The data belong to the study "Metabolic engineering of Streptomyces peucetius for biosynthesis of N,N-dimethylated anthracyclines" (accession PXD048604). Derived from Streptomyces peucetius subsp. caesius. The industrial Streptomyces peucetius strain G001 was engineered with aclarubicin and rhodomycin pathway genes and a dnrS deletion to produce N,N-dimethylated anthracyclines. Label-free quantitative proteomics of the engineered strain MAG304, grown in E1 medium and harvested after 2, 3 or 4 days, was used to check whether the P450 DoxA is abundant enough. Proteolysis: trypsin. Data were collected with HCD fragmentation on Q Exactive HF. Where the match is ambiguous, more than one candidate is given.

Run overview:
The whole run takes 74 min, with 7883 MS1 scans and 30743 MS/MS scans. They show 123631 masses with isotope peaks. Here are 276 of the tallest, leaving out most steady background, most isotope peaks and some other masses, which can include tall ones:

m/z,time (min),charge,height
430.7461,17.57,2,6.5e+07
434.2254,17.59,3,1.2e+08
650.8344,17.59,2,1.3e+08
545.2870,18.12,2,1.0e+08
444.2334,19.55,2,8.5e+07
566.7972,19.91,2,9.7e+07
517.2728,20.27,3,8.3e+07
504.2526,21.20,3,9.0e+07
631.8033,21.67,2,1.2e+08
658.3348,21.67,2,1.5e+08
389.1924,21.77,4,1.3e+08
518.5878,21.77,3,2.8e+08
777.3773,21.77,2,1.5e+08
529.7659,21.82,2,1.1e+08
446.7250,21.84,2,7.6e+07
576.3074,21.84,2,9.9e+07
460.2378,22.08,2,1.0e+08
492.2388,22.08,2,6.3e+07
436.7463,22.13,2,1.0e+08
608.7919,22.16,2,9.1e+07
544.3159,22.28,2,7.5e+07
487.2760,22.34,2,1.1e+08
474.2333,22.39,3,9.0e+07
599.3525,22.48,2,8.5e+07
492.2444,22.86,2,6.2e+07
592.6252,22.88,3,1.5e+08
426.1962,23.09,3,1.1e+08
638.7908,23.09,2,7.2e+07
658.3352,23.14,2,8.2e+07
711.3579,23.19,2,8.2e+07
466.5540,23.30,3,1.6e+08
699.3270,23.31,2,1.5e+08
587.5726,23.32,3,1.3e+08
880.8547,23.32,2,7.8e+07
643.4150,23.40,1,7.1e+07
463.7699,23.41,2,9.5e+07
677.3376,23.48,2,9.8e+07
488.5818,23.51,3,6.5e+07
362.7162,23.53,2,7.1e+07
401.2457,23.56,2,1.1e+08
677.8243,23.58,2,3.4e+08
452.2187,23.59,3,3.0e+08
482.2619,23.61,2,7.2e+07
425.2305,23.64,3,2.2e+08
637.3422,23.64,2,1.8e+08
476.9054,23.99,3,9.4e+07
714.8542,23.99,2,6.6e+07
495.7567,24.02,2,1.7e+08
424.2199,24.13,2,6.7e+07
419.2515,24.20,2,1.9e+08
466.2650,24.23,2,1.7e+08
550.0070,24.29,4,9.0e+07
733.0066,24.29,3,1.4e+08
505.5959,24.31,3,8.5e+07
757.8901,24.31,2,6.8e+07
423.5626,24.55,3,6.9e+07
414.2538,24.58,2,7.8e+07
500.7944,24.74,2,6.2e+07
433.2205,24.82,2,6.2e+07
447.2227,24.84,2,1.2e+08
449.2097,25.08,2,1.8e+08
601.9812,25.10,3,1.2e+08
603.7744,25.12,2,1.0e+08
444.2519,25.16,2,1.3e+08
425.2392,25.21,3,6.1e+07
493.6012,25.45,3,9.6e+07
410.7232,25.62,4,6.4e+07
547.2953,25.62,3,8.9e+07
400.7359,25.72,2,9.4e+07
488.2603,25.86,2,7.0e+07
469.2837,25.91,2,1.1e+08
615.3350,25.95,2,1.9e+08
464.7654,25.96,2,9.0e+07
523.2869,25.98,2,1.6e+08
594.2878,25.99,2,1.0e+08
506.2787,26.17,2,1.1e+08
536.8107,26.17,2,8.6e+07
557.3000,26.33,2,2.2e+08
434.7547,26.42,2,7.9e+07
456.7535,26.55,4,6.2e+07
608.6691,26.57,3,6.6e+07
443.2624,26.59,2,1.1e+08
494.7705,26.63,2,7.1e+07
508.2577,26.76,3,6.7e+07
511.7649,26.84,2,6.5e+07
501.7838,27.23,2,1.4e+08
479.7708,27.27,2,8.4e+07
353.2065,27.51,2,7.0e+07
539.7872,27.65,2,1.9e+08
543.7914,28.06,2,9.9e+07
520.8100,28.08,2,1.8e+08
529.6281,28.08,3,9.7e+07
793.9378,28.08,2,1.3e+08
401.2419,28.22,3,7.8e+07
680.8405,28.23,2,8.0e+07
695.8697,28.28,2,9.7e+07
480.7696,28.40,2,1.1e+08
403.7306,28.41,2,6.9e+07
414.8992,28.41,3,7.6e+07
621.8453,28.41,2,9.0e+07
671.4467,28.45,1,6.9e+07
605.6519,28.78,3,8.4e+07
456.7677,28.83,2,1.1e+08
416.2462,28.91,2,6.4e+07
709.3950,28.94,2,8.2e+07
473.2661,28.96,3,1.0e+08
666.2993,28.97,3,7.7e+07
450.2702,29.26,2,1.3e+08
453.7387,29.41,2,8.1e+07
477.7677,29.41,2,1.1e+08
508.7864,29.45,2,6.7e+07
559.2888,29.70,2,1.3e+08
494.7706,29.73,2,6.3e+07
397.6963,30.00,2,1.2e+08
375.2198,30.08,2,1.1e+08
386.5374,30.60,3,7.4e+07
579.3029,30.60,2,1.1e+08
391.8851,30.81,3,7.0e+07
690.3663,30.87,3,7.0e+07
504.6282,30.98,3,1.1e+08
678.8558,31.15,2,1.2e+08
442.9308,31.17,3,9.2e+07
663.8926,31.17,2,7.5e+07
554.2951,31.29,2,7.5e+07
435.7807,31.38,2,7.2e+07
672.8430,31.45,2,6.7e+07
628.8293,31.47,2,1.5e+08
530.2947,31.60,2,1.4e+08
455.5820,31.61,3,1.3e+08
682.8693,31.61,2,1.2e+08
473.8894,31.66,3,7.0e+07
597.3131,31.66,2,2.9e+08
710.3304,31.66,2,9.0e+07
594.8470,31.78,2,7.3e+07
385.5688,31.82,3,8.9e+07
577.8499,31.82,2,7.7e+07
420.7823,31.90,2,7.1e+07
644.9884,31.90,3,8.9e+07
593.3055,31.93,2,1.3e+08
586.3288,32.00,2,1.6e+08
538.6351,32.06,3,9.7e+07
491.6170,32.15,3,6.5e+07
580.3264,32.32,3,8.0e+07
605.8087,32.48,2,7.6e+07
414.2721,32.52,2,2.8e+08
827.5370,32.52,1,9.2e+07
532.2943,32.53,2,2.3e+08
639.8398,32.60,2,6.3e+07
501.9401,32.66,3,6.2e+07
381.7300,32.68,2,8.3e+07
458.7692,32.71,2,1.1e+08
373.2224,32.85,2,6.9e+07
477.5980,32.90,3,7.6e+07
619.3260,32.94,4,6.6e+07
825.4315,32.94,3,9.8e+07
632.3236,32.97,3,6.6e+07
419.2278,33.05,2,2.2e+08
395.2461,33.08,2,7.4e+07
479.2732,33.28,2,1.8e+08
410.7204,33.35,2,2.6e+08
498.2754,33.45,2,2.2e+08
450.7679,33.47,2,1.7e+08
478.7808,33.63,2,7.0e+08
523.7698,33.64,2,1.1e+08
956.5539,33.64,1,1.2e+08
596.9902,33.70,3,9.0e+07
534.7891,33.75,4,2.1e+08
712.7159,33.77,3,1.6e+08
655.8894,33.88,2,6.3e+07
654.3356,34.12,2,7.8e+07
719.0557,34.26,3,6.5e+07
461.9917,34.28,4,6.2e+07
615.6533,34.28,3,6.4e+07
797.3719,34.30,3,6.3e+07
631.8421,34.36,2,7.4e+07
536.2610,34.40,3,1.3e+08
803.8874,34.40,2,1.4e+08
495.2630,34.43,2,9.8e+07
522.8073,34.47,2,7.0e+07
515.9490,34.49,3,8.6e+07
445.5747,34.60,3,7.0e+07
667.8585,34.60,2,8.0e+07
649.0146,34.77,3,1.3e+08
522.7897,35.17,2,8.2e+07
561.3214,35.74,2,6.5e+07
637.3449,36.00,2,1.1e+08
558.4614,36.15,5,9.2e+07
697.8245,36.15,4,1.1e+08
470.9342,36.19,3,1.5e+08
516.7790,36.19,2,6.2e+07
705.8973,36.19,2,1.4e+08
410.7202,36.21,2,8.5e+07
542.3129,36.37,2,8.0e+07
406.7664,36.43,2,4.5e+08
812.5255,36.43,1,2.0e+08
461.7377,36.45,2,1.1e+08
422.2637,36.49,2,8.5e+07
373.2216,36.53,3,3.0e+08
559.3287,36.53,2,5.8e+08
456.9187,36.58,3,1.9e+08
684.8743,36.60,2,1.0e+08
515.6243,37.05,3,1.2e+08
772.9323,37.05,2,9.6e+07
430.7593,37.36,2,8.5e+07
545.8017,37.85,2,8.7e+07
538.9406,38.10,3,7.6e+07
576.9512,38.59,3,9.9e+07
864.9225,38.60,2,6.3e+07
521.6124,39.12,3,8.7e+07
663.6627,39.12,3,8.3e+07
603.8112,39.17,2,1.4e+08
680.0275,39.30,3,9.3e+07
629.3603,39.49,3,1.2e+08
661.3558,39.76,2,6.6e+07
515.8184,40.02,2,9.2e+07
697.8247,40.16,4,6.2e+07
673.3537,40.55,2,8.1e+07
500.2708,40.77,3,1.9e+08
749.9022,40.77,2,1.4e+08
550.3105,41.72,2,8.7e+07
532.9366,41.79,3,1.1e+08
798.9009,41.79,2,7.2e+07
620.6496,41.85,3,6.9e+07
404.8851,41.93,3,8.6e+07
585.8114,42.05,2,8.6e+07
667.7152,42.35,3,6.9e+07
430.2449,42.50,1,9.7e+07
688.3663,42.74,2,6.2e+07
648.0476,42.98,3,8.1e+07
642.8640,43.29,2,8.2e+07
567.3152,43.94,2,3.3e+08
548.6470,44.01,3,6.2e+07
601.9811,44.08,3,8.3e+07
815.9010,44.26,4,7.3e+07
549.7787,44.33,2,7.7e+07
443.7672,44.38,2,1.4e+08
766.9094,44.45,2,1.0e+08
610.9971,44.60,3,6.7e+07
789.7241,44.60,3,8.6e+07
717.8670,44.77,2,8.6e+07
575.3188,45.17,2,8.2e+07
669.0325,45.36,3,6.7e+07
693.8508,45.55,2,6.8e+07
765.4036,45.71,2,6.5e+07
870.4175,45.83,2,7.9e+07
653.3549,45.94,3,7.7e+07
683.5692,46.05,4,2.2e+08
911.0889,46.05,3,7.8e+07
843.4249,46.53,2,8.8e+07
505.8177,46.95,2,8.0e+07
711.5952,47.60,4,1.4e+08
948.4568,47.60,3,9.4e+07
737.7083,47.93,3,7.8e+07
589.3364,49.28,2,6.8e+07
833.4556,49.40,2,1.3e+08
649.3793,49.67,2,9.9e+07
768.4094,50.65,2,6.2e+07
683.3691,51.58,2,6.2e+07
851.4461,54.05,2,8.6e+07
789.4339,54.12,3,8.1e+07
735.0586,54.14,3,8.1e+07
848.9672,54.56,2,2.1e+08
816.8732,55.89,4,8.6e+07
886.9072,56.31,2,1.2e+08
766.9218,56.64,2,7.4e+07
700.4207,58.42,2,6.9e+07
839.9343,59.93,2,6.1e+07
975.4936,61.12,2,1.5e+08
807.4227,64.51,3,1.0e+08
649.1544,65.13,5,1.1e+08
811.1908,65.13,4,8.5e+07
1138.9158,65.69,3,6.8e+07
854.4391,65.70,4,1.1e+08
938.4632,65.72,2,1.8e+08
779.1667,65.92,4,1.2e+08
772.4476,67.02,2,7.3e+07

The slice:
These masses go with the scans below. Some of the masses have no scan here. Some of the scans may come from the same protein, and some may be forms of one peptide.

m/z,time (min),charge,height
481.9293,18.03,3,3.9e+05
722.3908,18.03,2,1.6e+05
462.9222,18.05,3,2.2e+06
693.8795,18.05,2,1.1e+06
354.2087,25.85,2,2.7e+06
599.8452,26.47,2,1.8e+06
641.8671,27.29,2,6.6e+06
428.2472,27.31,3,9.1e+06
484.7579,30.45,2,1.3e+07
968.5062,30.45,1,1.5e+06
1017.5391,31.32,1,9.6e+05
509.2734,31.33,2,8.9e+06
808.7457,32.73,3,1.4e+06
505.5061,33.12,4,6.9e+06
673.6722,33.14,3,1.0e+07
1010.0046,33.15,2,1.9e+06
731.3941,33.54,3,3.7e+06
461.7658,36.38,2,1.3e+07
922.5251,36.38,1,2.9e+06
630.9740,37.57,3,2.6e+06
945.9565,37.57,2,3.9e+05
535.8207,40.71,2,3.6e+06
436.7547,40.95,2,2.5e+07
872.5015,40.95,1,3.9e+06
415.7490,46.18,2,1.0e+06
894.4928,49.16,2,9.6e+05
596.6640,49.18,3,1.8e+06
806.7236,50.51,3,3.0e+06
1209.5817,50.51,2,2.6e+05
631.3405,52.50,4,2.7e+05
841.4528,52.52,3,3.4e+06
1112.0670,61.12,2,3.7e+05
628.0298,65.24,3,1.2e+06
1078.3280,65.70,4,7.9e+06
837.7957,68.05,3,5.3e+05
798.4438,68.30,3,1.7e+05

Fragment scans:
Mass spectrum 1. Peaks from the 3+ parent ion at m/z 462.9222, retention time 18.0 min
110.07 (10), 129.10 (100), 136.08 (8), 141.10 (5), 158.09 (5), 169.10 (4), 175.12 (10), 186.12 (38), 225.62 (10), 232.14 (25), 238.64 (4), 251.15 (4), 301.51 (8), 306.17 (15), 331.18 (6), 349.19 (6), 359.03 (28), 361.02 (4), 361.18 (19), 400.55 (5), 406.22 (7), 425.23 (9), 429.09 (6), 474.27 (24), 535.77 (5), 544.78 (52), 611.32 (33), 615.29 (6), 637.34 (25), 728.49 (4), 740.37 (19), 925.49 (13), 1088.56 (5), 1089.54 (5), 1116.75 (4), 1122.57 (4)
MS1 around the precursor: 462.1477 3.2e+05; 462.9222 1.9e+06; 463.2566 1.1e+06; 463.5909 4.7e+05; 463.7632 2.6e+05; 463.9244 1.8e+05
Hits:
* LGKYGKEHLEGR (confidence 99%)
Matched peaks: 175.12 is y1 | 232.14 is y2 | 361.18 is y3 | 474.27 is y4 | 611.32 is y5 | 306.17 is y5²⁺ | 740.37 is y6 | 925.49 is y8 | 1088.56 is y9 | 544.78 is y9²⁺ | 406.22 is y10³⁺ | 637.34 is y11²⁺ | 425.23 is y11³⁺ | 158.09 is y1-NH3 | 535.77 is y9-H2O²⁺ | 141.10 is b3-H2O²⁺ | 186.12 is int(GK) | 251.15 is int(HL) | 349.19 is int(GKY) | 110.07 is imm. H | 136.08 is imm. Y

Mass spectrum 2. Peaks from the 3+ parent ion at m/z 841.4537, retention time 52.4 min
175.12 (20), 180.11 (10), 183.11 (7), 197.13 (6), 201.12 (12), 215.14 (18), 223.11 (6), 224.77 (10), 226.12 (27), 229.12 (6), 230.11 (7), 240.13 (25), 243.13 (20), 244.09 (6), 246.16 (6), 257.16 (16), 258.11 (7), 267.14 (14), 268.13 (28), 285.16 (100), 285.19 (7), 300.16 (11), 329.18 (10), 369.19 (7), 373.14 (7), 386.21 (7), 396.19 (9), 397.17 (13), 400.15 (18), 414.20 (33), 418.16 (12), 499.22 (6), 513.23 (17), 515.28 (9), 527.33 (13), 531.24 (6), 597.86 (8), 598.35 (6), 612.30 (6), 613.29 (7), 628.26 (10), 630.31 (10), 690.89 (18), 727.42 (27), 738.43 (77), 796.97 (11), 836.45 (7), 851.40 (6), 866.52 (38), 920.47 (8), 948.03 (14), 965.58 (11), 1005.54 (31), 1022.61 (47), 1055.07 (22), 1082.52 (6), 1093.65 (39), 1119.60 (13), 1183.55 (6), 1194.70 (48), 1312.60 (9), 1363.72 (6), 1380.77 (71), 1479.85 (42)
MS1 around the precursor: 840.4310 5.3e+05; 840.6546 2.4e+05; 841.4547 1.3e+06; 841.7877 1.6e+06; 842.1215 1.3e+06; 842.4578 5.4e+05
Hits:
* NGLEVDSNTIVWTAGVKPNPALAR (confidence 99%)
Matched peaks: 175.12 is y1 | 246.16 is y2 | 527.33 is y5 | 738.43 is y7 | 866.52 is y8 | 965.58 is y9 | 1022.61 is y10 | 1093.65 is y11 | 1194.70 is y12 | 597.86 is y12²⁺ | 1380.77 is y13 | 690.89 is y13²⁺ | 1479.85 is y14 | 796.97 is y15²⁺ | 948.03 is y18²⁺ | 1005.54 is y19²⁺ | 1055.07 is y20²⁺ | 1119.60 is y21²⁺ | 285.16 is b3 | 414.20 is b4 | 267.14 is b3-H2O | 268.13 is b3-NH3 | 396.19 is b4-H2O | 397.17 is b4-NH3 | 257.16 is a3 | 386.21 is a4 | 197.13 is int(TI-H2O) | 201.12 is int(EV-CO) | 215.14 is int(TI) | 229.12 is int(EV) | 230.11 is int(TAG) | 243.13 is int(LE) | 285.19 is int(GVK) | 300.16 is int(GLE) | 329.18 is int(NTI) | 418.16 is int(DSNT)

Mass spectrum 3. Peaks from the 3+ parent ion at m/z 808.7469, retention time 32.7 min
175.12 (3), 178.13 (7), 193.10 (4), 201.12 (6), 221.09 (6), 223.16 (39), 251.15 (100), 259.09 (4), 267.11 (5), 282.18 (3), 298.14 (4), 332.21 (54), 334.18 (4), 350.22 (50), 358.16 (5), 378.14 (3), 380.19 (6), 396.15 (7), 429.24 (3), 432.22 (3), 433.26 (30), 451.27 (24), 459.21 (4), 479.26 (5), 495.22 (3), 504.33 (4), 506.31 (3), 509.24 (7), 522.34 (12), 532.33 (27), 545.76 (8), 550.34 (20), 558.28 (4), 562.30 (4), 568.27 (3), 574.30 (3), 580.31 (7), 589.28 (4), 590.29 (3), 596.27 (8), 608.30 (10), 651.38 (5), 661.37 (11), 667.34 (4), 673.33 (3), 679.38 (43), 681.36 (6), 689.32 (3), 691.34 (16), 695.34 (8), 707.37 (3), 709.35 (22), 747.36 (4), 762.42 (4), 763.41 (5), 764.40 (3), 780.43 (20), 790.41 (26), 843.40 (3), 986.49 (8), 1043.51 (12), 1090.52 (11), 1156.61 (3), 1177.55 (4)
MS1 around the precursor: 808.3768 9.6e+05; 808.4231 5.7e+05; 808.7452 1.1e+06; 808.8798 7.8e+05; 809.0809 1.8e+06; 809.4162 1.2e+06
Hits:
* LTAHEQYKPAEIGPTVDENGVR (confidence 90%)
Matched peaks: 175.12 is y1 | 574.30 is y5 | 689.32 is y6 | 986.49 is y9 | 1043.51 is y10 | 1156.61 is y11 | 843.40 is b7

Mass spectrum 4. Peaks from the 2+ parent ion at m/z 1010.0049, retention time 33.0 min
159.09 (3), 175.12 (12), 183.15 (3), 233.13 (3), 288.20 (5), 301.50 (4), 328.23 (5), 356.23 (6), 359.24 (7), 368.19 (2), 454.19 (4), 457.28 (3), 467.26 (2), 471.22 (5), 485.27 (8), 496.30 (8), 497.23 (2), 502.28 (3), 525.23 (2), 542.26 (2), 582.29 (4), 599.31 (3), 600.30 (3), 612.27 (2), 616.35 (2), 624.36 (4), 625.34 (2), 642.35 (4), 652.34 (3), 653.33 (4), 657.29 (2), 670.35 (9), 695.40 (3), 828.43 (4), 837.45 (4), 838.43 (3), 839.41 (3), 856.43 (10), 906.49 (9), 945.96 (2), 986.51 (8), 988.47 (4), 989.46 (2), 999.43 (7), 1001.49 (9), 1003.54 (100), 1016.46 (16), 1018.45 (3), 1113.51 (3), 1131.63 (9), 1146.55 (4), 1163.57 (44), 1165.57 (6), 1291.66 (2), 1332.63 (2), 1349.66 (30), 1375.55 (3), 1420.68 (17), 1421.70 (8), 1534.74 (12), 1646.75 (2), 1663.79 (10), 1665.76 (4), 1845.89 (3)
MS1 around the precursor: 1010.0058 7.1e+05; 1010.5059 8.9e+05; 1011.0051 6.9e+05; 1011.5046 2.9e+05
Hits:
* KAGVENAWC[Carbamidomethyl]PPNAQHALR (confidence 99%)
Matched peaks: 175.12 is y1 | 288.20 is y2 | 359.24 is y3 | 496.30 is y4 | 624.36 is y5 | 695.40 is y6 | 906.49 is y8 | 1003.54 is y9 | 502.28 is y9²⁺ | 1163.57 is y10 | 582.29 is y10²⁺ | 1349.66 is y11 | 1420.68 is y12 | 1534.74 is y13 | 1663.79 is y14 | 945.96 is y17²⁺ | 356.23 is b4 | 485.27 is b5 | 599.31 is b6 | 670.35 is b7 | 856.43 is b8 | 1016.46 is b9 | 1113.51 is b10 | 986.51 is y9-NH3 | 1146.55 is y10-NH3 | 1332.63 is y11-NH3 | 1646.75 is y14-NH3 | 467.26 is b5-H2O | 652.34 is b7-H2O | 653.33 is b7-NH3 | 838.43 is b8-H2O | 839.41 is b8-NH3 | 999.43 is b9-NH3 | 328.23 is a4 | 457.28 is a5 | 642.35 is a7 | 828.43 is a8 | 988.47 is a9 | 1001.49 is parent-NH3²⁺ | 159.09 is imm. W

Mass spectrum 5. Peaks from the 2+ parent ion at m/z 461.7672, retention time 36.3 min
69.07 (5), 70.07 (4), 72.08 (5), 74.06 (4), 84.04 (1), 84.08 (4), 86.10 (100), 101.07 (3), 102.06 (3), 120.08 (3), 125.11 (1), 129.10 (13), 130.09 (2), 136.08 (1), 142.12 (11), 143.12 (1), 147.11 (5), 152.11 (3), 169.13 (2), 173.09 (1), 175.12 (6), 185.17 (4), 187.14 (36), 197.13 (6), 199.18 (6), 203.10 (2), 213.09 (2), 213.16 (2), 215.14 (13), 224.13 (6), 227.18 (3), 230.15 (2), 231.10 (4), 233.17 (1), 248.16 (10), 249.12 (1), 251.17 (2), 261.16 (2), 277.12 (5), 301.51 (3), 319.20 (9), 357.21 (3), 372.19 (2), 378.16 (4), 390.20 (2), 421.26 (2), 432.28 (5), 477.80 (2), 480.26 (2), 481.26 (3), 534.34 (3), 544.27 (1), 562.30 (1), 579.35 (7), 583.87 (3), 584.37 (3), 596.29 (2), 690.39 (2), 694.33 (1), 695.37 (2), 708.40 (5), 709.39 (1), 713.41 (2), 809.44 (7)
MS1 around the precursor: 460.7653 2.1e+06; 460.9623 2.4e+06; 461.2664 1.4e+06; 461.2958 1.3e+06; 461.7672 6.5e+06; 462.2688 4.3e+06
Hits:
* ITEFLATK (confidence 85%)
* ITEFIATK (confidence 15%)
Matched peaks (top candidate): 147.11 is y1 | 248.16 is y2 | 319.20 is y3 | 432.28 is y4 | 579.35 is y5 | 708.40 is y6 | 809.44 is y7 | 215.14 is b2 | 129.10 is y1-H2O | 130.09 is y1-NH3 | 230.15 is y2-H2O | 690.39 is y6-H2O | 197.13 is b2-H2O | 187.14 is a2 | 173.09 is int(AT) | 203.10 is int(TE-CO) | 213.09 is int(TE-H2O) | 231.10 is int(TE) | 233.17 is int(FL-CO) | 249.12 is int(EF-CO) | 261.16 is int(FL) | 277.12 is int(EF) | 372.19 is int(EFL-H2O) | 378.16 is int(TEF) | 390.20 is int(EFL) | 74.06 is imm. T | 84.04 is imm. E-H2O | 84.08 is imm. K-NH3 | 86.10 is imm. L/I | 102.06 is imm. E | 120.08 is imm. F

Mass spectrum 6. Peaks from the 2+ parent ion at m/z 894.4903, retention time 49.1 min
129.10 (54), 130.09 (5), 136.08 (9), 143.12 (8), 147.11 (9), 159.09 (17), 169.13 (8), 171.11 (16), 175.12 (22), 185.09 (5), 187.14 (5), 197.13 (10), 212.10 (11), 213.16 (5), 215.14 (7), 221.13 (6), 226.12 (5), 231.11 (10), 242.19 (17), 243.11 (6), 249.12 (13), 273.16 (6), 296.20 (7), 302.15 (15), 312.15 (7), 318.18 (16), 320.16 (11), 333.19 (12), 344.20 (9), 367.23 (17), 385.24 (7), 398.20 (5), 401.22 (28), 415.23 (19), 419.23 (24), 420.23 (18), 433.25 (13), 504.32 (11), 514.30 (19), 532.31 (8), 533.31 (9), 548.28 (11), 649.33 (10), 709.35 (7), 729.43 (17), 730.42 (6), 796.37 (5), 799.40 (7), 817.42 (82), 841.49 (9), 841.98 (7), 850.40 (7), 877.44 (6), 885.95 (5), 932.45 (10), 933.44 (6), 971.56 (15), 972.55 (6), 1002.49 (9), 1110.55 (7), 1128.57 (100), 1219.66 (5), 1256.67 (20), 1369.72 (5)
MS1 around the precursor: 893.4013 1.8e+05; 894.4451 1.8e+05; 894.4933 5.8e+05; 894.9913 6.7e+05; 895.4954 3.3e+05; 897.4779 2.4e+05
Hits:
* VAFTLKPVDPATGASWK (confidence 99%)
Matched peaks: 147.11 is y1 | 333.19 is y2 | 420.23 is y3 | 548.28 is y5 | 649.33 is y6 | 817.42 is y8 | 932.45 is y9 | 1128.57 is y11 | 1256.67 is y12 | 171.11 is b2 | 318.18 is b3 | 419.23 is b4 | 532.31 is b5 | 971.56 is b9 | 129.10 is y1-H2O | 130.09 is y1-NH3 | 1110.55 is y11-H2O | 401.22 is b4-H2O | 514.30 is b5-H2O | 143.12 is a2 | 504.32 is a5 | 169.13 is int(PV-CO) | 187.14 is int(TL-CO) | 197.13 is int(PV) | 215.14 is int(TL) | 221.13 is int(FT-CO) | 231.11 is int(FT-H2O) | 242.19 is int(LK) | 249.12 is int(FT) | 302.15 is int(AFT-H2O) | 312.15 is int(PVD) | 320.16 is int(AFT) | 398.20 is int(PATGA) | 433.25 is int(AFTL) | 159.09 is imm. W

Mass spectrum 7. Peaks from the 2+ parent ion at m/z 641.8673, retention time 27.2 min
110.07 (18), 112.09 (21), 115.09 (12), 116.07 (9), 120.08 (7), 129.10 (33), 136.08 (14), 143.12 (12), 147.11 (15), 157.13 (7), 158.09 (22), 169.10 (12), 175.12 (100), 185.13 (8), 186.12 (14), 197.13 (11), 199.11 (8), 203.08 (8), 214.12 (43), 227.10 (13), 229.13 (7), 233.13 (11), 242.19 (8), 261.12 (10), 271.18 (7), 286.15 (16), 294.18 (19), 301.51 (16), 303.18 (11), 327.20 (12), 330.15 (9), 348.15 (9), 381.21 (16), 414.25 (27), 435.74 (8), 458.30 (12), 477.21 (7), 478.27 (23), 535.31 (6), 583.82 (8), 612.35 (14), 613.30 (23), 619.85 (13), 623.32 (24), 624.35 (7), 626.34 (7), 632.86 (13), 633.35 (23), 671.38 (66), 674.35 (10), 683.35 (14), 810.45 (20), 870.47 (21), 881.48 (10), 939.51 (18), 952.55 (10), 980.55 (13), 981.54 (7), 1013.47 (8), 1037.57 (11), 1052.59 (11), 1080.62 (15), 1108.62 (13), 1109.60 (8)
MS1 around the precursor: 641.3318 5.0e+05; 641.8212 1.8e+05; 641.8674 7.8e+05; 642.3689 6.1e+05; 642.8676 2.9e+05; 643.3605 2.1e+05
Hits:
* VNLERPTAVGAR (confidence 99%)
Matched peaks: 175.12 is y1 | 303.18 is y3 | 671.38 is y7 | 414.25 is y8²⁺ | 535.31 is y10²⁺ | 214.12 is b2 | 327.20 is b3 | 612.35 is b5 | 810.45 is b7 | 881.48 is b8 | 980.55 is b9 | 1037.57 is b10 | 1108.62 is b11 | 158.09 is y1-NH3 | 229.13 is y2-NH3 | 286.15 is y3-NH3 | 939.51 is y9-NH3 | 1052.59 is y10-NH3 | 583.82 is y11-NH3²⁺ | 186.12 is a2 | 1080.62 is a11 | 632.86 is parent-H2O²⁺ | 633.35 is parent-NH3²⁺ | 199.11 is int(PT) | 112.09 is imm. R-NH3

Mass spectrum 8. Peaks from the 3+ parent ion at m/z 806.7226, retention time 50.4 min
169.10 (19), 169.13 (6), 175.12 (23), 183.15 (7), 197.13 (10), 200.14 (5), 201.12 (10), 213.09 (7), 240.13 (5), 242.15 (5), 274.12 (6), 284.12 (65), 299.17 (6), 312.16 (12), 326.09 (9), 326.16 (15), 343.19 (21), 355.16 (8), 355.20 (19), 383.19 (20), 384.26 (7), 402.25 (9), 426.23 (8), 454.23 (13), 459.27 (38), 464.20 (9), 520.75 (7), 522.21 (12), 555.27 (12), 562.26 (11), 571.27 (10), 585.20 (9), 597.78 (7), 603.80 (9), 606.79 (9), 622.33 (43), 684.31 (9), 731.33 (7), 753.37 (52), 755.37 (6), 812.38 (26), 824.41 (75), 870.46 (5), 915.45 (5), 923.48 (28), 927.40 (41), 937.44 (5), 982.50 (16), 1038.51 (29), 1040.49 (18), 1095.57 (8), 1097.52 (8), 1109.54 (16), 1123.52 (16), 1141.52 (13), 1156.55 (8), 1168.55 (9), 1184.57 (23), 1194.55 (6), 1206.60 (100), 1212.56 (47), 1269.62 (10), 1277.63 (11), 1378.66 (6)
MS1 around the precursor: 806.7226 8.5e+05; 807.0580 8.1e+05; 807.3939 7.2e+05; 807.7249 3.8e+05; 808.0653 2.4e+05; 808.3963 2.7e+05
Hits:
* WRPDEQDLTAPADVAMYGGVAR (confidence 99%)
Matched peaks: 175.12 is y1 | 402.25 is y4 | 459.27 is y5 | 622.33 is y6 | 753.37 is y7 | 824.41 is y8 | 923.48 is y9 | 1038.51 is y10 | 1109.54 is y11 | 1206.60 is y12 | 603.80 is y12²⁺ | 1277.63 is y13 | 343.19 is b2 | 555.27 is b4 | 684.31 is b5 | 812.38 is b6 | 927.40 is b7 | 464.20 is b7²⁺ | 1040.49 is b8 | 520.75 is b8²⁺ | 1141.52 is b9 | 571.27 is b9²⁺ | 1212.56 is b10 | 606.79 is b10²⁺ | 326.16 is b2-NH3 | 1123.52 is b9-H2O | 562.26 is b9-H2O²⁺ | 1194.55 is b10-H2O | 597.78 is b10-H2O²⁺ | 1184.57 is a10 | 169.10 is int(AP) | 213.09 is int(PD) | 240.13 is int(APA) | 284.12 is int(PAD) | 355.16 is int(APAD) | 383.19 is int(PADV) | 454.23 is int(PADVA)

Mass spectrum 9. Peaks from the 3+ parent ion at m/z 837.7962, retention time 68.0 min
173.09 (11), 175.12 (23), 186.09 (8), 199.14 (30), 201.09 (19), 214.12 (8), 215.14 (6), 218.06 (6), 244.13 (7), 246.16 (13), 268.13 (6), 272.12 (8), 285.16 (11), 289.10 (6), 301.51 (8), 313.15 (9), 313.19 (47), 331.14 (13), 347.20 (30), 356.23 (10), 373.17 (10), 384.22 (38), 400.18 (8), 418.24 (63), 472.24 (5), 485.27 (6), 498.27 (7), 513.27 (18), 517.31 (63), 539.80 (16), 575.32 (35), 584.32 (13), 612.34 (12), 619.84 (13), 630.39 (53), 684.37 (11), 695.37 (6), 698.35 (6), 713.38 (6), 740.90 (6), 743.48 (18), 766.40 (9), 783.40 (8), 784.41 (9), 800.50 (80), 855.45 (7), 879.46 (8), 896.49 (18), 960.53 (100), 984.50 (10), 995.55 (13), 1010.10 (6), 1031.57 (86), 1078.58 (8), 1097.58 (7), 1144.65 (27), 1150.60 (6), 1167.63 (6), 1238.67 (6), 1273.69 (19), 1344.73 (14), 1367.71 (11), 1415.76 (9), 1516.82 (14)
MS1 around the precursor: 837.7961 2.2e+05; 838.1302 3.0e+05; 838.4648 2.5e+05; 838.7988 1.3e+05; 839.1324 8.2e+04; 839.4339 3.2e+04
Hits: unknown

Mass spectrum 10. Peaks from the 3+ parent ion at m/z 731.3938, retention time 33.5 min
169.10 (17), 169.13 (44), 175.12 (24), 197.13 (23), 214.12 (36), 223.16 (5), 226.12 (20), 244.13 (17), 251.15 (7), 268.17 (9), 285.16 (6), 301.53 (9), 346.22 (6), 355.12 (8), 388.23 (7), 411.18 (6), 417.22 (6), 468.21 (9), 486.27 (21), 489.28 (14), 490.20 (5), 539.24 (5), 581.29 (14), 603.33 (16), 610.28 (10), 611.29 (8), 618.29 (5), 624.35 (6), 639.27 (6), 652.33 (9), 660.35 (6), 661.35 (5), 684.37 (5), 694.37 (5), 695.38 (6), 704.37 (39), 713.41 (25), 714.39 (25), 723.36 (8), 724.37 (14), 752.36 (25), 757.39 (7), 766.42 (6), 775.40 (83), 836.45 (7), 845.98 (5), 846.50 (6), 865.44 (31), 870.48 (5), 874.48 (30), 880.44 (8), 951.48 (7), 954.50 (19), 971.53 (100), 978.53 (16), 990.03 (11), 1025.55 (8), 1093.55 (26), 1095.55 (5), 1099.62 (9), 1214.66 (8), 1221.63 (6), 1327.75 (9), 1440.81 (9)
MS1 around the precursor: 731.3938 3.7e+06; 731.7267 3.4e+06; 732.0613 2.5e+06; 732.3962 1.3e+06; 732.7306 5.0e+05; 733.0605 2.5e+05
Hits:
* AAAAGC[Carbamidomethyl]HLLLDKPVATNTAAAR (confidence 99%)
Matched peaks: 175.12 is y1 | 388.23 is y4 | 489.28 is y5 | 603.33 is y6 | 704.37 is y7 | 775.40 is y8 | 874.48 is y9 | 971.53 is y10 | 486.27 is y10²⁺ | 1099.62 is y11 | 1214.66 is y12 | 1327.75 is y13 | 1440.81 is y14 | 845.98 is y16²⁺ | 954.50 is y18²⁺ | 990.03 is y19²⁺ | 660.35 is y19³⁺ | 1025.55 is y20²⁺ | 214.12 is b3 | 285.16 is b4 | 639.27 is b7 | 752.36 is b8 | 865.44 is b9 | 978.53 is b10 | 1093.55 is b11 | 1221.63 is b12 | 757.39 is y8-H2O | 169.13 is int(PV-CO) | 197.13 is int(PV) | 223.16 is int(HL-CO) | 244.13 is int(DK) | 251.15 is int(HL) | 268.17 is int(PVA) | 355.12 is int(GC[Carbamidomethyl]H) | 411.18 is int(C[Carbamidomethyl]HL) | 468.21 is int(GC[Carbamidomethyl]HL)

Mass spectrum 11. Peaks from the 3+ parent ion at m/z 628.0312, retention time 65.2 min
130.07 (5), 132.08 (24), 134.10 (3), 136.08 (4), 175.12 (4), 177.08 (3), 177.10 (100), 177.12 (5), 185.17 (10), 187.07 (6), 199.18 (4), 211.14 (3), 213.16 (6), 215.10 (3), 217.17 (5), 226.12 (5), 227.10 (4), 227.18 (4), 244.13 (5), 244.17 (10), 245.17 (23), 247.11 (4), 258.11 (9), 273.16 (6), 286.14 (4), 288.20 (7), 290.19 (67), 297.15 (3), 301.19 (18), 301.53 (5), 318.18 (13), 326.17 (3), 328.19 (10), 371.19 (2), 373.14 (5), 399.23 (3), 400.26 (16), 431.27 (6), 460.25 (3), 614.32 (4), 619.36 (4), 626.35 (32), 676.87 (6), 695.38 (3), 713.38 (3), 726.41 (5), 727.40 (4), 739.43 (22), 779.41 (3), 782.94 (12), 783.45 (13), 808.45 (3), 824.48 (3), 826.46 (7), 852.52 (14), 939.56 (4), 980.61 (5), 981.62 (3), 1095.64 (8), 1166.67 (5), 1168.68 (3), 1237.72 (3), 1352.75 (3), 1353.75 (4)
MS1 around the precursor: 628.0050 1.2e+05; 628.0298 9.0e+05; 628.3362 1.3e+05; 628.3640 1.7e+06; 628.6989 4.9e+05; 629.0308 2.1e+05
Hits:
* [Carbamidomethyl]-FILVDAADKILPEVGPK (confidence 65%)
Matched peaks: 244.17 is y2 | 301.19 is y3 | 400.26 is y4 | 626.35 is y6 | 739.43 is y7 | 852.52 is y8 | 980.61 is y9 | 1095.64 is y10 | 1166.67 is y11 | 1237.72 is y12 | 619.36 is y12²⁺ | 1352.75 is y13 | 676.87 is y13²⁺ | 726.41 is y14²⁺ | 782.94 is y15²⁺ | 318.18 is b2 | 431.27 is b3 | 1353.75 is b12 | 177.10 is a1 | 290.19 is a2 | 185.17 is int(LV-CO) | 187.07 is int(DA) | 199.18 is int(IL-CO) | 211.14 is int(LP) | 213.16 is int(LV) | 215.10 is int(VD) | 227.10 is int(PE) | 227.18 is int(IL) | 244.13 is int(DK) | 258.11 is int(DAA) | 286.14 is int(VDA) | 326.17 is int(PEV) | 328.19 is int(LVD) | 373.14 is int(DAAD) | 399.23 is int(LVDA)

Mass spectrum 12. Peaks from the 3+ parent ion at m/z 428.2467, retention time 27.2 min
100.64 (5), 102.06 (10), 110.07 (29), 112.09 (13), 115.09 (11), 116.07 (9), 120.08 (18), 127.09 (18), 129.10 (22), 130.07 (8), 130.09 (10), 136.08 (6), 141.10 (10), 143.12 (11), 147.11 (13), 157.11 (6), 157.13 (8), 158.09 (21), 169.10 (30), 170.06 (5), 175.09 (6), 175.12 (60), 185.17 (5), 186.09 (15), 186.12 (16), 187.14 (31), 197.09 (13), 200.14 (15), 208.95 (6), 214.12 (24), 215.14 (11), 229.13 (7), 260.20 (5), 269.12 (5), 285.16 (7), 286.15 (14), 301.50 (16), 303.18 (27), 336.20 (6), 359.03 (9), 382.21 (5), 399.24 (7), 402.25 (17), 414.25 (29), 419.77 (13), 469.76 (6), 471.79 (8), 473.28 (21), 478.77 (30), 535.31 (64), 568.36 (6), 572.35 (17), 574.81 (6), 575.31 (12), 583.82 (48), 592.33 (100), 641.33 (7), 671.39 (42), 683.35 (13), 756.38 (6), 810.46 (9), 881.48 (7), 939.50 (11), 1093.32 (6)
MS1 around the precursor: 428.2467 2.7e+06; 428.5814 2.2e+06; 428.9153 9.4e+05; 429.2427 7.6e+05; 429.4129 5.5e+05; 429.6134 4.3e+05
The same neutral mass as scan 7, in a different charge state and at about the same time. The peaks in common include that scan's b2, b7, b8, y1, y3, y7, y8²⁺ and y10²⁺.
Hits:
* VNLERPTAVGAR (confidence 99%)
Matched peaks: 175.12 is y1 | 303.18 is y3 | 402.25 is y4 | 473.28 is y5 | 671.39 is y7 | 336.20 is y7²⁺ | 414.25 is y8²⁺ | 478.77 is y9²⁺ | 535.31 is y10²⁺ | 592.33 is y11²⁺ | 214.12 is b2 | 810.46 is b7 | 881.48 is b8 | 157.11 is y1-H2O | 158.09 is y1-NH3 | 229.13 is y2-NH3 | 286.15 is y3-NH3 | 939.50 is y9-NH3 | 469.76 is y9-H2O²⁺ | 583.82 is y11-NH3²⁺ | 197.09 is b2-NH3 | 186.12 is a2 | 102.06 is imm. E | 112.09 is imm. R-NH3

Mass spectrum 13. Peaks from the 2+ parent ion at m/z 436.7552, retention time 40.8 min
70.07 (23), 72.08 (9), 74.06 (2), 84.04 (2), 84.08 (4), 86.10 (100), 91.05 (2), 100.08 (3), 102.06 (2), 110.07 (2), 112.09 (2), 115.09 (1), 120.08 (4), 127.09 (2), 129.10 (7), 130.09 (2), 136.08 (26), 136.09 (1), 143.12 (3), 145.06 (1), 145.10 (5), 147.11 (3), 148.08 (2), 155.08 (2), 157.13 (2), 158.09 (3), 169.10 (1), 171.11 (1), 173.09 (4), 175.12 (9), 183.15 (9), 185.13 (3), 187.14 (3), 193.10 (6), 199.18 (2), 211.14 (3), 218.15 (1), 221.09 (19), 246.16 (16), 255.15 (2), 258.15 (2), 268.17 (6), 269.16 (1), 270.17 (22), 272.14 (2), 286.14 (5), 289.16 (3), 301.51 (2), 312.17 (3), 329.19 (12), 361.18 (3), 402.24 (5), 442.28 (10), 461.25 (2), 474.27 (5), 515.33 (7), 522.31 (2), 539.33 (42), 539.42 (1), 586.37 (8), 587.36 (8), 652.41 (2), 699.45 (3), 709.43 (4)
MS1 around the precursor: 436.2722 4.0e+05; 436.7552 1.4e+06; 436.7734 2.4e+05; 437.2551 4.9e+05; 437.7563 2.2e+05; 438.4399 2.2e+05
Hits:
* YGLPLGPR (confidence 99%)
Matched peaks: 175.12 is y1 | 329.19 is y3 | 442.28 is y4 | 539.33 is y5 | 270.17 is y5²⁺ | 652.41 is y6 | 709.43 is y7 | 221.09 is b2 | 158.09 is y1-NH3 | 255.15 is y2-NH3 | 312.17 is y3-NH3 | 193.10 is a2 | 127.09 is int(GP-CO) | 143.12 is int(GL-CO) | 155.08 is int(GP) | 171.11 is int(GL) | 183.15 is int(LP-CO) | 211.14 is int(LP) | 268.17 is int(GLP) | 70.07 is imm. P | 86.10 is imm. L/I | 112.09 is imm. R-NH3 | 136.08 is imm. Y

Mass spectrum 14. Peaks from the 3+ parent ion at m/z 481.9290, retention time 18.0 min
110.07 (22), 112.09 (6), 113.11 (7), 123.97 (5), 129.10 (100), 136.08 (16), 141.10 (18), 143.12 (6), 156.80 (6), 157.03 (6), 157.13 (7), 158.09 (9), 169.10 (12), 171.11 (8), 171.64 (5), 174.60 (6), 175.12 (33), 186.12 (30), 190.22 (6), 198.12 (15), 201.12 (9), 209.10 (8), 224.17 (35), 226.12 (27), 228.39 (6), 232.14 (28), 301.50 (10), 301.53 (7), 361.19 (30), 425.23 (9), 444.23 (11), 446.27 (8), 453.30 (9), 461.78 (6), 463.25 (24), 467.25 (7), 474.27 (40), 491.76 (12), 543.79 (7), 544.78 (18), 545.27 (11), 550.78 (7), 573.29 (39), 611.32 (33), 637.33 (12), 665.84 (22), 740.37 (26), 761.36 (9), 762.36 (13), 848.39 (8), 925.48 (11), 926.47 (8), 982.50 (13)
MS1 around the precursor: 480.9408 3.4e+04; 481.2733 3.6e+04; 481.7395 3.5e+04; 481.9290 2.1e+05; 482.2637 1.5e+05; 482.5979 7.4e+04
Against scan 1, the neutral mass is about 57.02 Da heavier. Recurring here: scan 1's y1, y2, y3, y4, y5 and y6. Shifted by that mass, divided by the ion's charge: scan 1's y8 to 982.50, y9²⁺ to 573.29, y10³⁺ to 425.23, y11²⁺ to 665.84, y11³⁺ to 444.23.
Hits:
* LGKYGK[Carbamidomethyl]EHLEGR (confidence 90%)
Matched peaks: 175.12 is y1 | 232.14 is y2 | 361.19 is y3 | 474.27 is y4 | 611.32 is y5 | 740.37 is y6 | 925.48 is y7 | 463.25 is y7²⁺ | 982.50 is y8 | 491.76 is y8²⁺ | 573.29 is y9²⁺ | 637.33 is y10²⁺ | 425.23 is y10³⁺ | 665.84 is y11²⁺ | 444.23 is y11³⁺ | 171.11 is b2 | 158.09 is y1-NH3 | 141.10 is b3-H2O²⁺ | 143.12 is a2 | 186.12 is int(GK) | 110.07 is imm. H | 112.09 is imm. R-NH3 | 136.08 is imm. Y

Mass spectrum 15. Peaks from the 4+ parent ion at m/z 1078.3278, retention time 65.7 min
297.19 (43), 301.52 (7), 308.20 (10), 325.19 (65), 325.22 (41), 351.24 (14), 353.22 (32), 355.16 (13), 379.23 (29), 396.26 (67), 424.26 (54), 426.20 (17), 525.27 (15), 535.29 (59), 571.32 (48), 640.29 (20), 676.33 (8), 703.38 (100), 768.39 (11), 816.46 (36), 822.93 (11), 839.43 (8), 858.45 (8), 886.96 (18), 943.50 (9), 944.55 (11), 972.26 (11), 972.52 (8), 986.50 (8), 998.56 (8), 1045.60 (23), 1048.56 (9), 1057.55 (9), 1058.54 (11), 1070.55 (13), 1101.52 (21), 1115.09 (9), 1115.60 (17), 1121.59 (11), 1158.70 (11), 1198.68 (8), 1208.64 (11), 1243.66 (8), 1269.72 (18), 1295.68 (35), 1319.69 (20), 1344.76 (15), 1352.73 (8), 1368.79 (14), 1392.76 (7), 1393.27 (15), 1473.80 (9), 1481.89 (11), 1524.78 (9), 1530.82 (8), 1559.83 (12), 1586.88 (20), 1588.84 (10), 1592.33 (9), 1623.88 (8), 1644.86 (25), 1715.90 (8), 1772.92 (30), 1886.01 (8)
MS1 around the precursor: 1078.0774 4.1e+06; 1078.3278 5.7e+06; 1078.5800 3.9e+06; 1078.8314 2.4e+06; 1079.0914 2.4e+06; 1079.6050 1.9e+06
Hits: no peptide assigned

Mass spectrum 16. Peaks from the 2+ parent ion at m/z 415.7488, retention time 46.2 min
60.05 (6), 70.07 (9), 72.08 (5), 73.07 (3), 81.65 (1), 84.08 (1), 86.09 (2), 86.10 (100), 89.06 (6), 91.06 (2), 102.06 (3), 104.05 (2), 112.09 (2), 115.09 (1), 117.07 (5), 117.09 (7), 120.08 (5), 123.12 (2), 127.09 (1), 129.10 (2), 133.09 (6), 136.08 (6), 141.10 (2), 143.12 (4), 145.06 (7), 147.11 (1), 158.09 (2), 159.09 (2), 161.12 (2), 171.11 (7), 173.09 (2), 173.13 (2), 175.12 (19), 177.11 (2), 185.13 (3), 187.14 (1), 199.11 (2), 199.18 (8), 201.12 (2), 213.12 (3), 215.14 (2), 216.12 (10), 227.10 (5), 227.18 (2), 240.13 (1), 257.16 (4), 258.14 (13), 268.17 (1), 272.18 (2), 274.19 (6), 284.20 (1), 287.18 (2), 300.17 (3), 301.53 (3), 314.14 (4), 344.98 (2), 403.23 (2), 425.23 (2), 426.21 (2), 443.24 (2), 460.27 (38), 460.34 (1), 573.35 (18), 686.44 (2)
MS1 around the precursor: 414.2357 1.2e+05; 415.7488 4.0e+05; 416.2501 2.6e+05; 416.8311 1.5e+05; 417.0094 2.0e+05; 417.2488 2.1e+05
Hits:
* SGLIWVR (confidence 99%)
Matched peaks: 175.12 is y1 | 274.19 is y2 | 460.27 is y3 | 573.35 is y4 | 287.18 is y4²⁺ | 686.44 is y5 | 145.06 is b2 | 258.14 is b3 | 158.09 is y1-NH3 | 257.16 is y2-NH3 | 443.24 is y3-NH3 | 240.13 is b3-H2O | 60.05 is a1 | 117.07 is a2 | 143.12 is int(GL-CO) | 171.11 is int(GL) | 199.18 is int(LI-CO) | 227.18 is int(LI) | 272.18 is int(IW-CO) | 284.20 is int(GLI) | 300.17 is int(IW) | 72.08 is imm. V | 86.10 is imm. L/I | 112.09 is imm. R-NH3 | 159.09 is imm. W

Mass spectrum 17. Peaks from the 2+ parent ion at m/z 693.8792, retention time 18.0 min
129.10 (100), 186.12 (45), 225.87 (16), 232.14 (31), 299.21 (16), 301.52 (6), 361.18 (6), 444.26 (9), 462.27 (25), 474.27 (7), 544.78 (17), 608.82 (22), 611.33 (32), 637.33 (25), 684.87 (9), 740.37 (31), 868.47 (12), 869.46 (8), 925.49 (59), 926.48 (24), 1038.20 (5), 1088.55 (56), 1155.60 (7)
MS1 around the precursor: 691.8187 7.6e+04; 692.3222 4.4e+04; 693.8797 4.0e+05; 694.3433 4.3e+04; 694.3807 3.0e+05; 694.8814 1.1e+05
Same neutral mass as scan 1, in a different charge state and at about the same time. The peaks in common include that scan's y3, y4, y5, y6, y8, y9, y9²⁺ and y11²⁺.
Hits:
* LGKYGKEHLEGR (confidence 99%)
Matched peaks: 232.14 is y2 | 361.18 is y3 | 474.27 is y4 | 611.33 is y5 | 740.37 is y6 | 868.47 is y7 | 925.49 is y8 | 1088.55 is y9 | 544.78 is y9²⁺ | 608.82 is y10²⁺ | 637.33 is y11²⁺ | 299.21 is b3 | 462.27 is b4 | 1155.60 is b10 | 444.26 is b4-H2O | 684.87 is parent-H2O²⁺ | 186.12 is int(GK)

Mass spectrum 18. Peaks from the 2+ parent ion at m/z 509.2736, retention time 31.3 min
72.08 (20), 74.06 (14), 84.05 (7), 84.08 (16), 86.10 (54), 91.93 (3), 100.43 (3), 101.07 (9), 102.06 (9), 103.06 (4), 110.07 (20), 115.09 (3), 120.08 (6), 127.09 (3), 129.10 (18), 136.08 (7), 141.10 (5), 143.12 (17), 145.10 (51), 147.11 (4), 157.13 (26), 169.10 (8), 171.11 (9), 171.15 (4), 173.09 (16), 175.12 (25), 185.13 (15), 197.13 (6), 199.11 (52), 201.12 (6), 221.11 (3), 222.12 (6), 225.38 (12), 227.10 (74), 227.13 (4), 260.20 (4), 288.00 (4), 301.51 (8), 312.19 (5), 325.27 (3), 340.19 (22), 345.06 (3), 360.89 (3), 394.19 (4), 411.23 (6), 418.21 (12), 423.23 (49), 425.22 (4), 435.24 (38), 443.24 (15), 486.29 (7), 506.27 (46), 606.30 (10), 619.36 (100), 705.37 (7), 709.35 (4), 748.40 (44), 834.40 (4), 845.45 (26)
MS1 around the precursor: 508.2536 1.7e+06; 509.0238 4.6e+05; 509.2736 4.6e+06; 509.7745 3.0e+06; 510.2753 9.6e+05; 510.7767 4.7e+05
Hits:
* TAPELAPYR (confidence 99%)
Matched peaks: 175.12 is y1 | 435.24 is y3 | 506.27 is y4 | 619.36 is y5 | 748.40 is y6 | 845.45 is y7 | 423.23 is y7²⁺ | 173.09 is b2 | 418.21 is y3-NH3 | 74.06 is a1 | 145.10 is a2 | 141.10 is int(AP-CO) | 157.13 is int(LA-CO) | 169.10 is int(AP) | 185.13 is int(LA) | 199.11 is int(PE-CO) | 227.10 is int(PE) | 340.19 is int(PEL) | 411.23 is int(APEL) | 84.05 is imm. E-H2O | 86.10 is imm. L/I | 102.06 is imm. E | 136.08 is imm. Y

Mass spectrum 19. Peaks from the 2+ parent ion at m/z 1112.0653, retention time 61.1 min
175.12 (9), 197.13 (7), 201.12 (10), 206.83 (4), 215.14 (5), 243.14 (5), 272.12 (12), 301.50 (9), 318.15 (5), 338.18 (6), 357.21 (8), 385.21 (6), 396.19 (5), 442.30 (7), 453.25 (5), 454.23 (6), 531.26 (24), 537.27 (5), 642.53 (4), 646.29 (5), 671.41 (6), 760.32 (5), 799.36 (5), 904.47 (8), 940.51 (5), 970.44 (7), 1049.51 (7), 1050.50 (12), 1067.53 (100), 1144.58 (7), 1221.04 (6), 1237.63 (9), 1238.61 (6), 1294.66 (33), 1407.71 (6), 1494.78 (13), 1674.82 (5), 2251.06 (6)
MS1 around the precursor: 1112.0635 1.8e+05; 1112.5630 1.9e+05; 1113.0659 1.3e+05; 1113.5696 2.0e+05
Hits:
* GVDIVNMSIGGLPPLNDGNNAR (confidence 99%)
Matched peaks: 175.12 is y1 | 531.26 is y5 | 646.29 is y6 | 760.32 is y7 | 1067.53 is y10 | 1237.63 is y12 | 1294.66 is y13 | 1407.71 is y14 | 1494.78 is y15 | 272.12 is b3 | 385.21 is b4 | 1049.51 is y10-H2O | 1050.50 is y10-NH3 | 799.36 is b8-NH3 | 1674.82 is b17-H2O | 357.21 is a4 | 201.12 is int(SI) | 537.27 is int(PPLND)

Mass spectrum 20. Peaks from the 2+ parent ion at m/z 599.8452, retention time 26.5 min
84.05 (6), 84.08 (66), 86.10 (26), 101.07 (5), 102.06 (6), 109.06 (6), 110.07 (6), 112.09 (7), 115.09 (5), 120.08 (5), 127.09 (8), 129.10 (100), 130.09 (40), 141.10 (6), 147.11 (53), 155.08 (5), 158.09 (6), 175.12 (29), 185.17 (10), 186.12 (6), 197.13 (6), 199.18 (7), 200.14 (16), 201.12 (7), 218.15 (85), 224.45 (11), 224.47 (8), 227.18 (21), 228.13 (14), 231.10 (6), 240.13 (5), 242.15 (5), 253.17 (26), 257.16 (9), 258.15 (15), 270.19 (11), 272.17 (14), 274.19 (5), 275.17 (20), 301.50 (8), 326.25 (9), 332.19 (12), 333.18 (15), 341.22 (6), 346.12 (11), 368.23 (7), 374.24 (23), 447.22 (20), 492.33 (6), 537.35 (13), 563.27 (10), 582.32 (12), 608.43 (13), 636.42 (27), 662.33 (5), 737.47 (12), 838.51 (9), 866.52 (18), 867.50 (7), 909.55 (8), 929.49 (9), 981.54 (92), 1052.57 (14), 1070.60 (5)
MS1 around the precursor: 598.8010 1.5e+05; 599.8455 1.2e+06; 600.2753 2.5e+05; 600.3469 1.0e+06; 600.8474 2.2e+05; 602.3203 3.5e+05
Hits:
* LRGPIVTEDAK (confidence 99%)
Matched peaks: 147.11 is y1 | 218.15 is y2 | 333.18 is y3 | 563.27 is y5 | 662.33 is y6 | 929.49 is y9 | 270.19 is b2 | 537.35 is b5 | 636.42 is b6 | 737.47 is b7 | 981.54 is b9 | 1052.57 is b10 | 129.10 is y1-H2O | 130.09 is y1-NH3 | 200.14 is y2-H2O | 201.12 is y2-NH3 | 253.17 is b2-NH3 | 608.43 is a6 | 127.09 is int(GP-CO) | 155.08 is int(GP) | 231.10 is int(TE) | 346.12 is int(TED) | 84.05 is imm. E-H2O | 84.08 is imm. K-NH3 | 86.10 is imm. L/I | 102.06 is imm. E | 112.09 is imm. R-NH3

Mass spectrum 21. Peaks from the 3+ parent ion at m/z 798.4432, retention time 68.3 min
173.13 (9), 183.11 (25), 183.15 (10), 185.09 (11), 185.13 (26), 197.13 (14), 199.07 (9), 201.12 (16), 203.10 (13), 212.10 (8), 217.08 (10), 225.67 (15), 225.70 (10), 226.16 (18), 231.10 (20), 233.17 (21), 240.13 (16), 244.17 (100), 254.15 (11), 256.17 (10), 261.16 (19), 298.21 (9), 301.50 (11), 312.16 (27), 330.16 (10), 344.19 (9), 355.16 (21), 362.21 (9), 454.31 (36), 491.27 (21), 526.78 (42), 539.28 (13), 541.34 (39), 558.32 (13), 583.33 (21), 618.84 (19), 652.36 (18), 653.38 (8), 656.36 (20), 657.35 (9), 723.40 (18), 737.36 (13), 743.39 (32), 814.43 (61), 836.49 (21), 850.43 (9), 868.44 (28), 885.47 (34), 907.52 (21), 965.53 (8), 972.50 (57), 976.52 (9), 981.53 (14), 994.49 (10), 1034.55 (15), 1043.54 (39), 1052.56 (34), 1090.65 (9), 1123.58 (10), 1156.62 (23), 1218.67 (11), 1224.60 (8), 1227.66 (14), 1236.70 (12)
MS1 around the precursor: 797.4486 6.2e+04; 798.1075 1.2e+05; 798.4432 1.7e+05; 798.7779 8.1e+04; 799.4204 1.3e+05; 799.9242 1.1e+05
Hits:
* LSEPAADLAIALALASAASDSPLPK as its M+1 isotope (confidence 99%)
Matched peaks: 244.17 is y2 | 454.31 is y4 | 541.34 is y5 | 656.36 is y6 | 743.39 is y7 | 814.43 is y8 | 885.47 is y9 | 972.50 is y10 | 1043.54 is y11 | 1156.62 is y12 | 1227.66 is y13 | 201.12 is b2 | 330.16 is b3 | 868.44 is b9 | 981.53 is b10 | 1052.56 is b11 | 1236.70 is b13 | 226.16 is y2-H2O | 183.11 is b2-H2O | 312.16 is b3-H2O | 850.43 is b9-H2O | 1034.55 is b11-H2O | 1218.67 is b13-H2O | 173.13 is a2 | 185.09 is int(SP) | 185.13 is int(LA) | 199.07 is int(SE-H2O) | 217.08 is int(SE) | 240.13 is int(PAA) | 256.17 is int(AIA) | 298.21 is int(LAI) | 355.16 is int(PAAD) | 539.28 is int(PAADLA)

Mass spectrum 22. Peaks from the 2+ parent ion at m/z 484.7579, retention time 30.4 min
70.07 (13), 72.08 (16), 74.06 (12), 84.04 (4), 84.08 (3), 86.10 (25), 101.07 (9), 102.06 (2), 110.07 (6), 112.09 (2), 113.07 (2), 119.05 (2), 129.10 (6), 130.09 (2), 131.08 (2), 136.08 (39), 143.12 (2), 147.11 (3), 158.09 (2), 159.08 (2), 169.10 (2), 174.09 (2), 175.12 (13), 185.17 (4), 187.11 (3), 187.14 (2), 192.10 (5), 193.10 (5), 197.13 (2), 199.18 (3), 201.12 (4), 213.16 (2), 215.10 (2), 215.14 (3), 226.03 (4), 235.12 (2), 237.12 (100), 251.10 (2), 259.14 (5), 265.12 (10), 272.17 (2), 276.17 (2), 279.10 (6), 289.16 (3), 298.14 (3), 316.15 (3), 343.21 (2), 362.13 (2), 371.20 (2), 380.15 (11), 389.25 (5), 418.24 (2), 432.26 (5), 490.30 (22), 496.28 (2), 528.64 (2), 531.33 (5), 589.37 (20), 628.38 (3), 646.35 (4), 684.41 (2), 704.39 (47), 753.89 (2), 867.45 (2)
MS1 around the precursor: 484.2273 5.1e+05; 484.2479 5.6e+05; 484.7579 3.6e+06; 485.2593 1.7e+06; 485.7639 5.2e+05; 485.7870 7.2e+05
Hits:
* TYDVTITR (confidence 99%)
Matched peaks: 175.12 is y1 | 276.17 is y2 | 389.25 is y3 | 490.30 is y4 | 589.37 is y5 | 704.39 is y6 | 867.45 is y7 | 265.12 is b2 | 380.15 is b3 | 158.09 is y1-NH3 | 259.14 is y2-NH3 | 362.13 is b3-H2O | 74.06 is a1 | 237.12 is a2 | 187.11 is int(DV-CO) | 187.14 is int(TI-CO) | 197.13 is int(TI-H2O) | 201.12 is int(VT) | 215.10 is int(DV) | 215.14 is int(TI) | 251.10 is int(YD-CO) | 279.10 is int(YD) | 298.14 is int(DVT-H2O) | 316.15 is int(DVT) | 72.08 is imm. V | 86.10 is imm. L/I | 112.09 is imm. R-NH3 | 136.08 is imm. Y

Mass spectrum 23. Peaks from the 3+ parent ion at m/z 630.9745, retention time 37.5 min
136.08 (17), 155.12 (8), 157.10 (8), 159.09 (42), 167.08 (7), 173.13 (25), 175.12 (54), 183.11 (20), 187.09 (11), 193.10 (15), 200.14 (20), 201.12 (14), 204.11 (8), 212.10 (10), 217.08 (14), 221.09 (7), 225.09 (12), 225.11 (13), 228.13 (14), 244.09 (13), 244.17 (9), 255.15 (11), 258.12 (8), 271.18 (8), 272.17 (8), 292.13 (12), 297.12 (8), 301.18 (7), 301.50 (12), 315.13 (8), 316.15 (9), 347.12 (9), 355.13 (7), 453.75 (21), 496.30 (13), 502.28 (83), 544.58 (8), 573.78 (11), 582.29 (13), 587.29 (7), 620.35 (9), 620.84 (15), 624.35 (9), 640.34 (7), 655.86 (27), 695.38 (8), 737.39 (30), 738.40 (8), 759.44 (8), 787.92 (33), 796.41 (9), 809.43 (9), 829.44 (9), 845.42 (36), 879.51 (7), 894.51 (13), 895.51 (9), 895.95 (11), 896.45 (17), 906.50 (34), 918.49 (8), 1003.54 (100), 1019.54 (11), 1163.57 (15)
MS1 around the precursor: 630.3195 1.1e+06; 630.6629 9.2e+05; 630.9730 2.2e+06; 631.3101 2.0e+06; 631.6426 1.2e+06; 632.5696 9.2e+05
Against scan 4, this peptide measures about 128.09 Da lighter. The peaks in common include that scan's y4, y5, y6, y8, y9, y9²⁺, y10 and y10²⁺. Moved by the same mass: scan 4's b4 to 228.13 (b3 here).
Hits:
* AGVENAWC[Carbamidomethyl]PPNAQHALR (confidence 99%)
Matched peaks: 175.12 is y1 | 496.30 is y4 | 624.35 is y5 | 695.38 is y6 | 809.43 is y7 | 906.50 is y8 | 453.75 is y8²⁺ | 1003.54 is y9 | 502.28 is y9²⁺ | 1163.57 is y10 | 582.29 is y10²⁺ | 228.13 is b3 | 271.18 is y2-NH3 | 573.78 is y10-NH3²⁺ | 200.14 is a3 | 157.10 is int(GV) | 212.10 is int(PN) | 244.09 is int(EN) | 258.12 is int(AW) | 297.12 is int(ENA-H2O) | 315.13 is int(ENA) | 347.12 is int(WC[Carbamidomethyl]) | 159.09 is imm. W

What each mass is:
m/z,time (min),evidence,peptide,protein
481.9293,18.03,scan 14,LGKYGK[Carbamidomethyl]EHLEGR,NAD(P)/FAD-dependent oxidoreductase (A0ABY6I8F8)
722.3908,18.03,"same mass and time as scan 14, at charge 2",LGKYGK[Carbamidomethyl]EHLEGR,NAD(P)/FAD-dependent oxidoreductase (A0ABY6I8F8)
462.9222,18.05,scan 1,LGKYGKEHLEGR,NAD(P)/FAD-dependent oxidoreductase (A0ABY6I8F8)
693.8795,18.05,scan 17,LGKYGKEHLEGR,NAD(P)/FAD-dependent oxidoreductase (A0ABY6I8F8)
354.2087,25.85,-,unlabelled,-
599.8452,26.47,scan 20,LRGPIVTEDAK,Riboflavin synthase (A0ABY6I240)
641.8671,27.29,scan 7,VNLERPTAVGAR,Riboflavin synthase (A0ABY6I240)
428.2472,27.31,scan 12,VNLERPTAVGAR,Riboflavin synthase (A0ABY6I240)
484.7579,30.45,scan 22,TYDVTITR,-
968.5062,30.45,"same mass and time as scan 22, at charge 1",TYDVTITR,-
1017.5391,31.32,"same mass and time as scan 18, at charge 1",TAPELAPYR,YciI family protein (A0ABY6IFC5)
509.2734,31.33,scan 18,TAPELAPYR,YciI family protein (A0ABY6IFC5)
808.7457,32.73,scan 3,LTAHEQYKPAEIGPTVDENGVR,-
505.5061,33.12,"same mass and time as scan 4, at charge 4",KAGVENAWC[Carbamidomethyl]PPNAQHALR,NAD(P)/FAD-dependent oxidoreductase (A0ABY6I8F8)
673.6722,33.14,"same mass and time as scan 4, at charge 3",KAGVENAWC[Carbamidomethyl]PPNAQHALR,NAD(P)/FAD-dependent oxidoreductase (A0ABY6I8F8)
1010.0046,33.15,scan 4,KAGVENAWC[Carbamidomethyl]PPNAQHALR,NAD(P)/FAD-dependent oxidoreductase (A0ABY6I8F8)
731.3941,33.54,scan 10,AAAAGC[Carbamidomethyl]HLLLDKPVATNTAAAR,-
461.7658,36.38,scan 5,ITEFLATK,YciI family protein (A0ABY6IFC5)
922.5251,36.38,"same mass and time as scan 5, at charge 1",ITEFLATK,YciI family protein (A0ABY6IFC5)
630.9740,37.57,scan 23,AGVENAWC[Carbamidomethyl]PPNAQHALR,NAD(P)/FAD-dependent oxidoreductase (A0ABY6I8F8)
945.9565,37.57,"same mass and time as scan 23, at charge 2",AGVENAWC[Carbamidomethyl]PPNAQHALR,NAD(P)/FAD-dependent oxidoreductase (A0ABY6I8F8)
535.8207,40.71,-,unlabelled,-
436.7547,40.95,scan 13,YGLPLGPR,NAD(P)/FAD-dependent oxidoreductase (A0ABY6I8F8)
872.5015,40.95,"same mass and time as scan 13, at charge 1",YGLPLGPR,NAD(P)/FAD-dependent oxidoreductase (A0ABY6I8F8)
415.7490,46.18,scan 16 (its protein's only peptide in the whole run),SGLIWVR,Uncharacterized protein (A0ABY6IB90) (rests on one peptide)
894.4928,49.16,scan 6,VAFTLKPVDPATGASWK,-
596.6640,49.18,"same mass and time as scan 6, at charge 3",VAFTLKPVDPATGASWK,-
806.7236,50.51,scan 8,WRPDEQDLTAPADVAMYGGVAR,-
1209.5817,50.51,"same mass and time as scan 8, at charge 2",WRPDEQDLTAPADVAMYGGVAR,-
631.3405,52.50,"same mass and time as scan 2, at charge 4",NGLEVDSNTIVWTAGVKPNPALAR,NAD(P)/FAD-dependent oxidoreductase (A0ABY6I8F8)
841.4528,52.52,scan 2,NGLEVDSNTIVWTAGVKPNPALAR,NAD(P)/FAD-dependent oxidoreductase (A0ABY6I8F8)
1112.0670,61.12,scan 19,GVDIVNMSIGGLPPLNDGNNAR,-
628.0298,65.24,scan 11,[Carbamidomethyl]-FILVDAADKILPEVGPK (uncertain),"NAD(P)/FAD-dependent oxidoreductase (A0ABY6I8F8), if the peptide is right"
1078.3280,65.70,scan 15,unlabelled,-
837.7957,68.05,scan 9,unlabelled,-
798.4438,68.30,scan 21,LSEPAADLAIALALASAASDSPLPK as its M+1 isotope,-

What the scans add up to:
- Scans 1, 2, 4, 13, 14, 17 and 23: 5 peptides of NAD(P)/FAD-dependent oxidoreductase (OGH68_14210, A0ABY6I8F8). These scans cover residues 221-232, 254-285 and 318-335 of its 459 residues. Scan 11 may belong here too.
- Scans 5 and 18: 2 peptides of YciI family protein (OGH68_32545, A0ABY6IFC5). These scans cover residues 78-94 of its 99 residues.
- Scans 7, 12 and 20: 2 peptides of Riboflavin synthase (OGH68_05915, A0ABY6I240). These scans cover residues 26-36 and 81-92 of its 202 residues.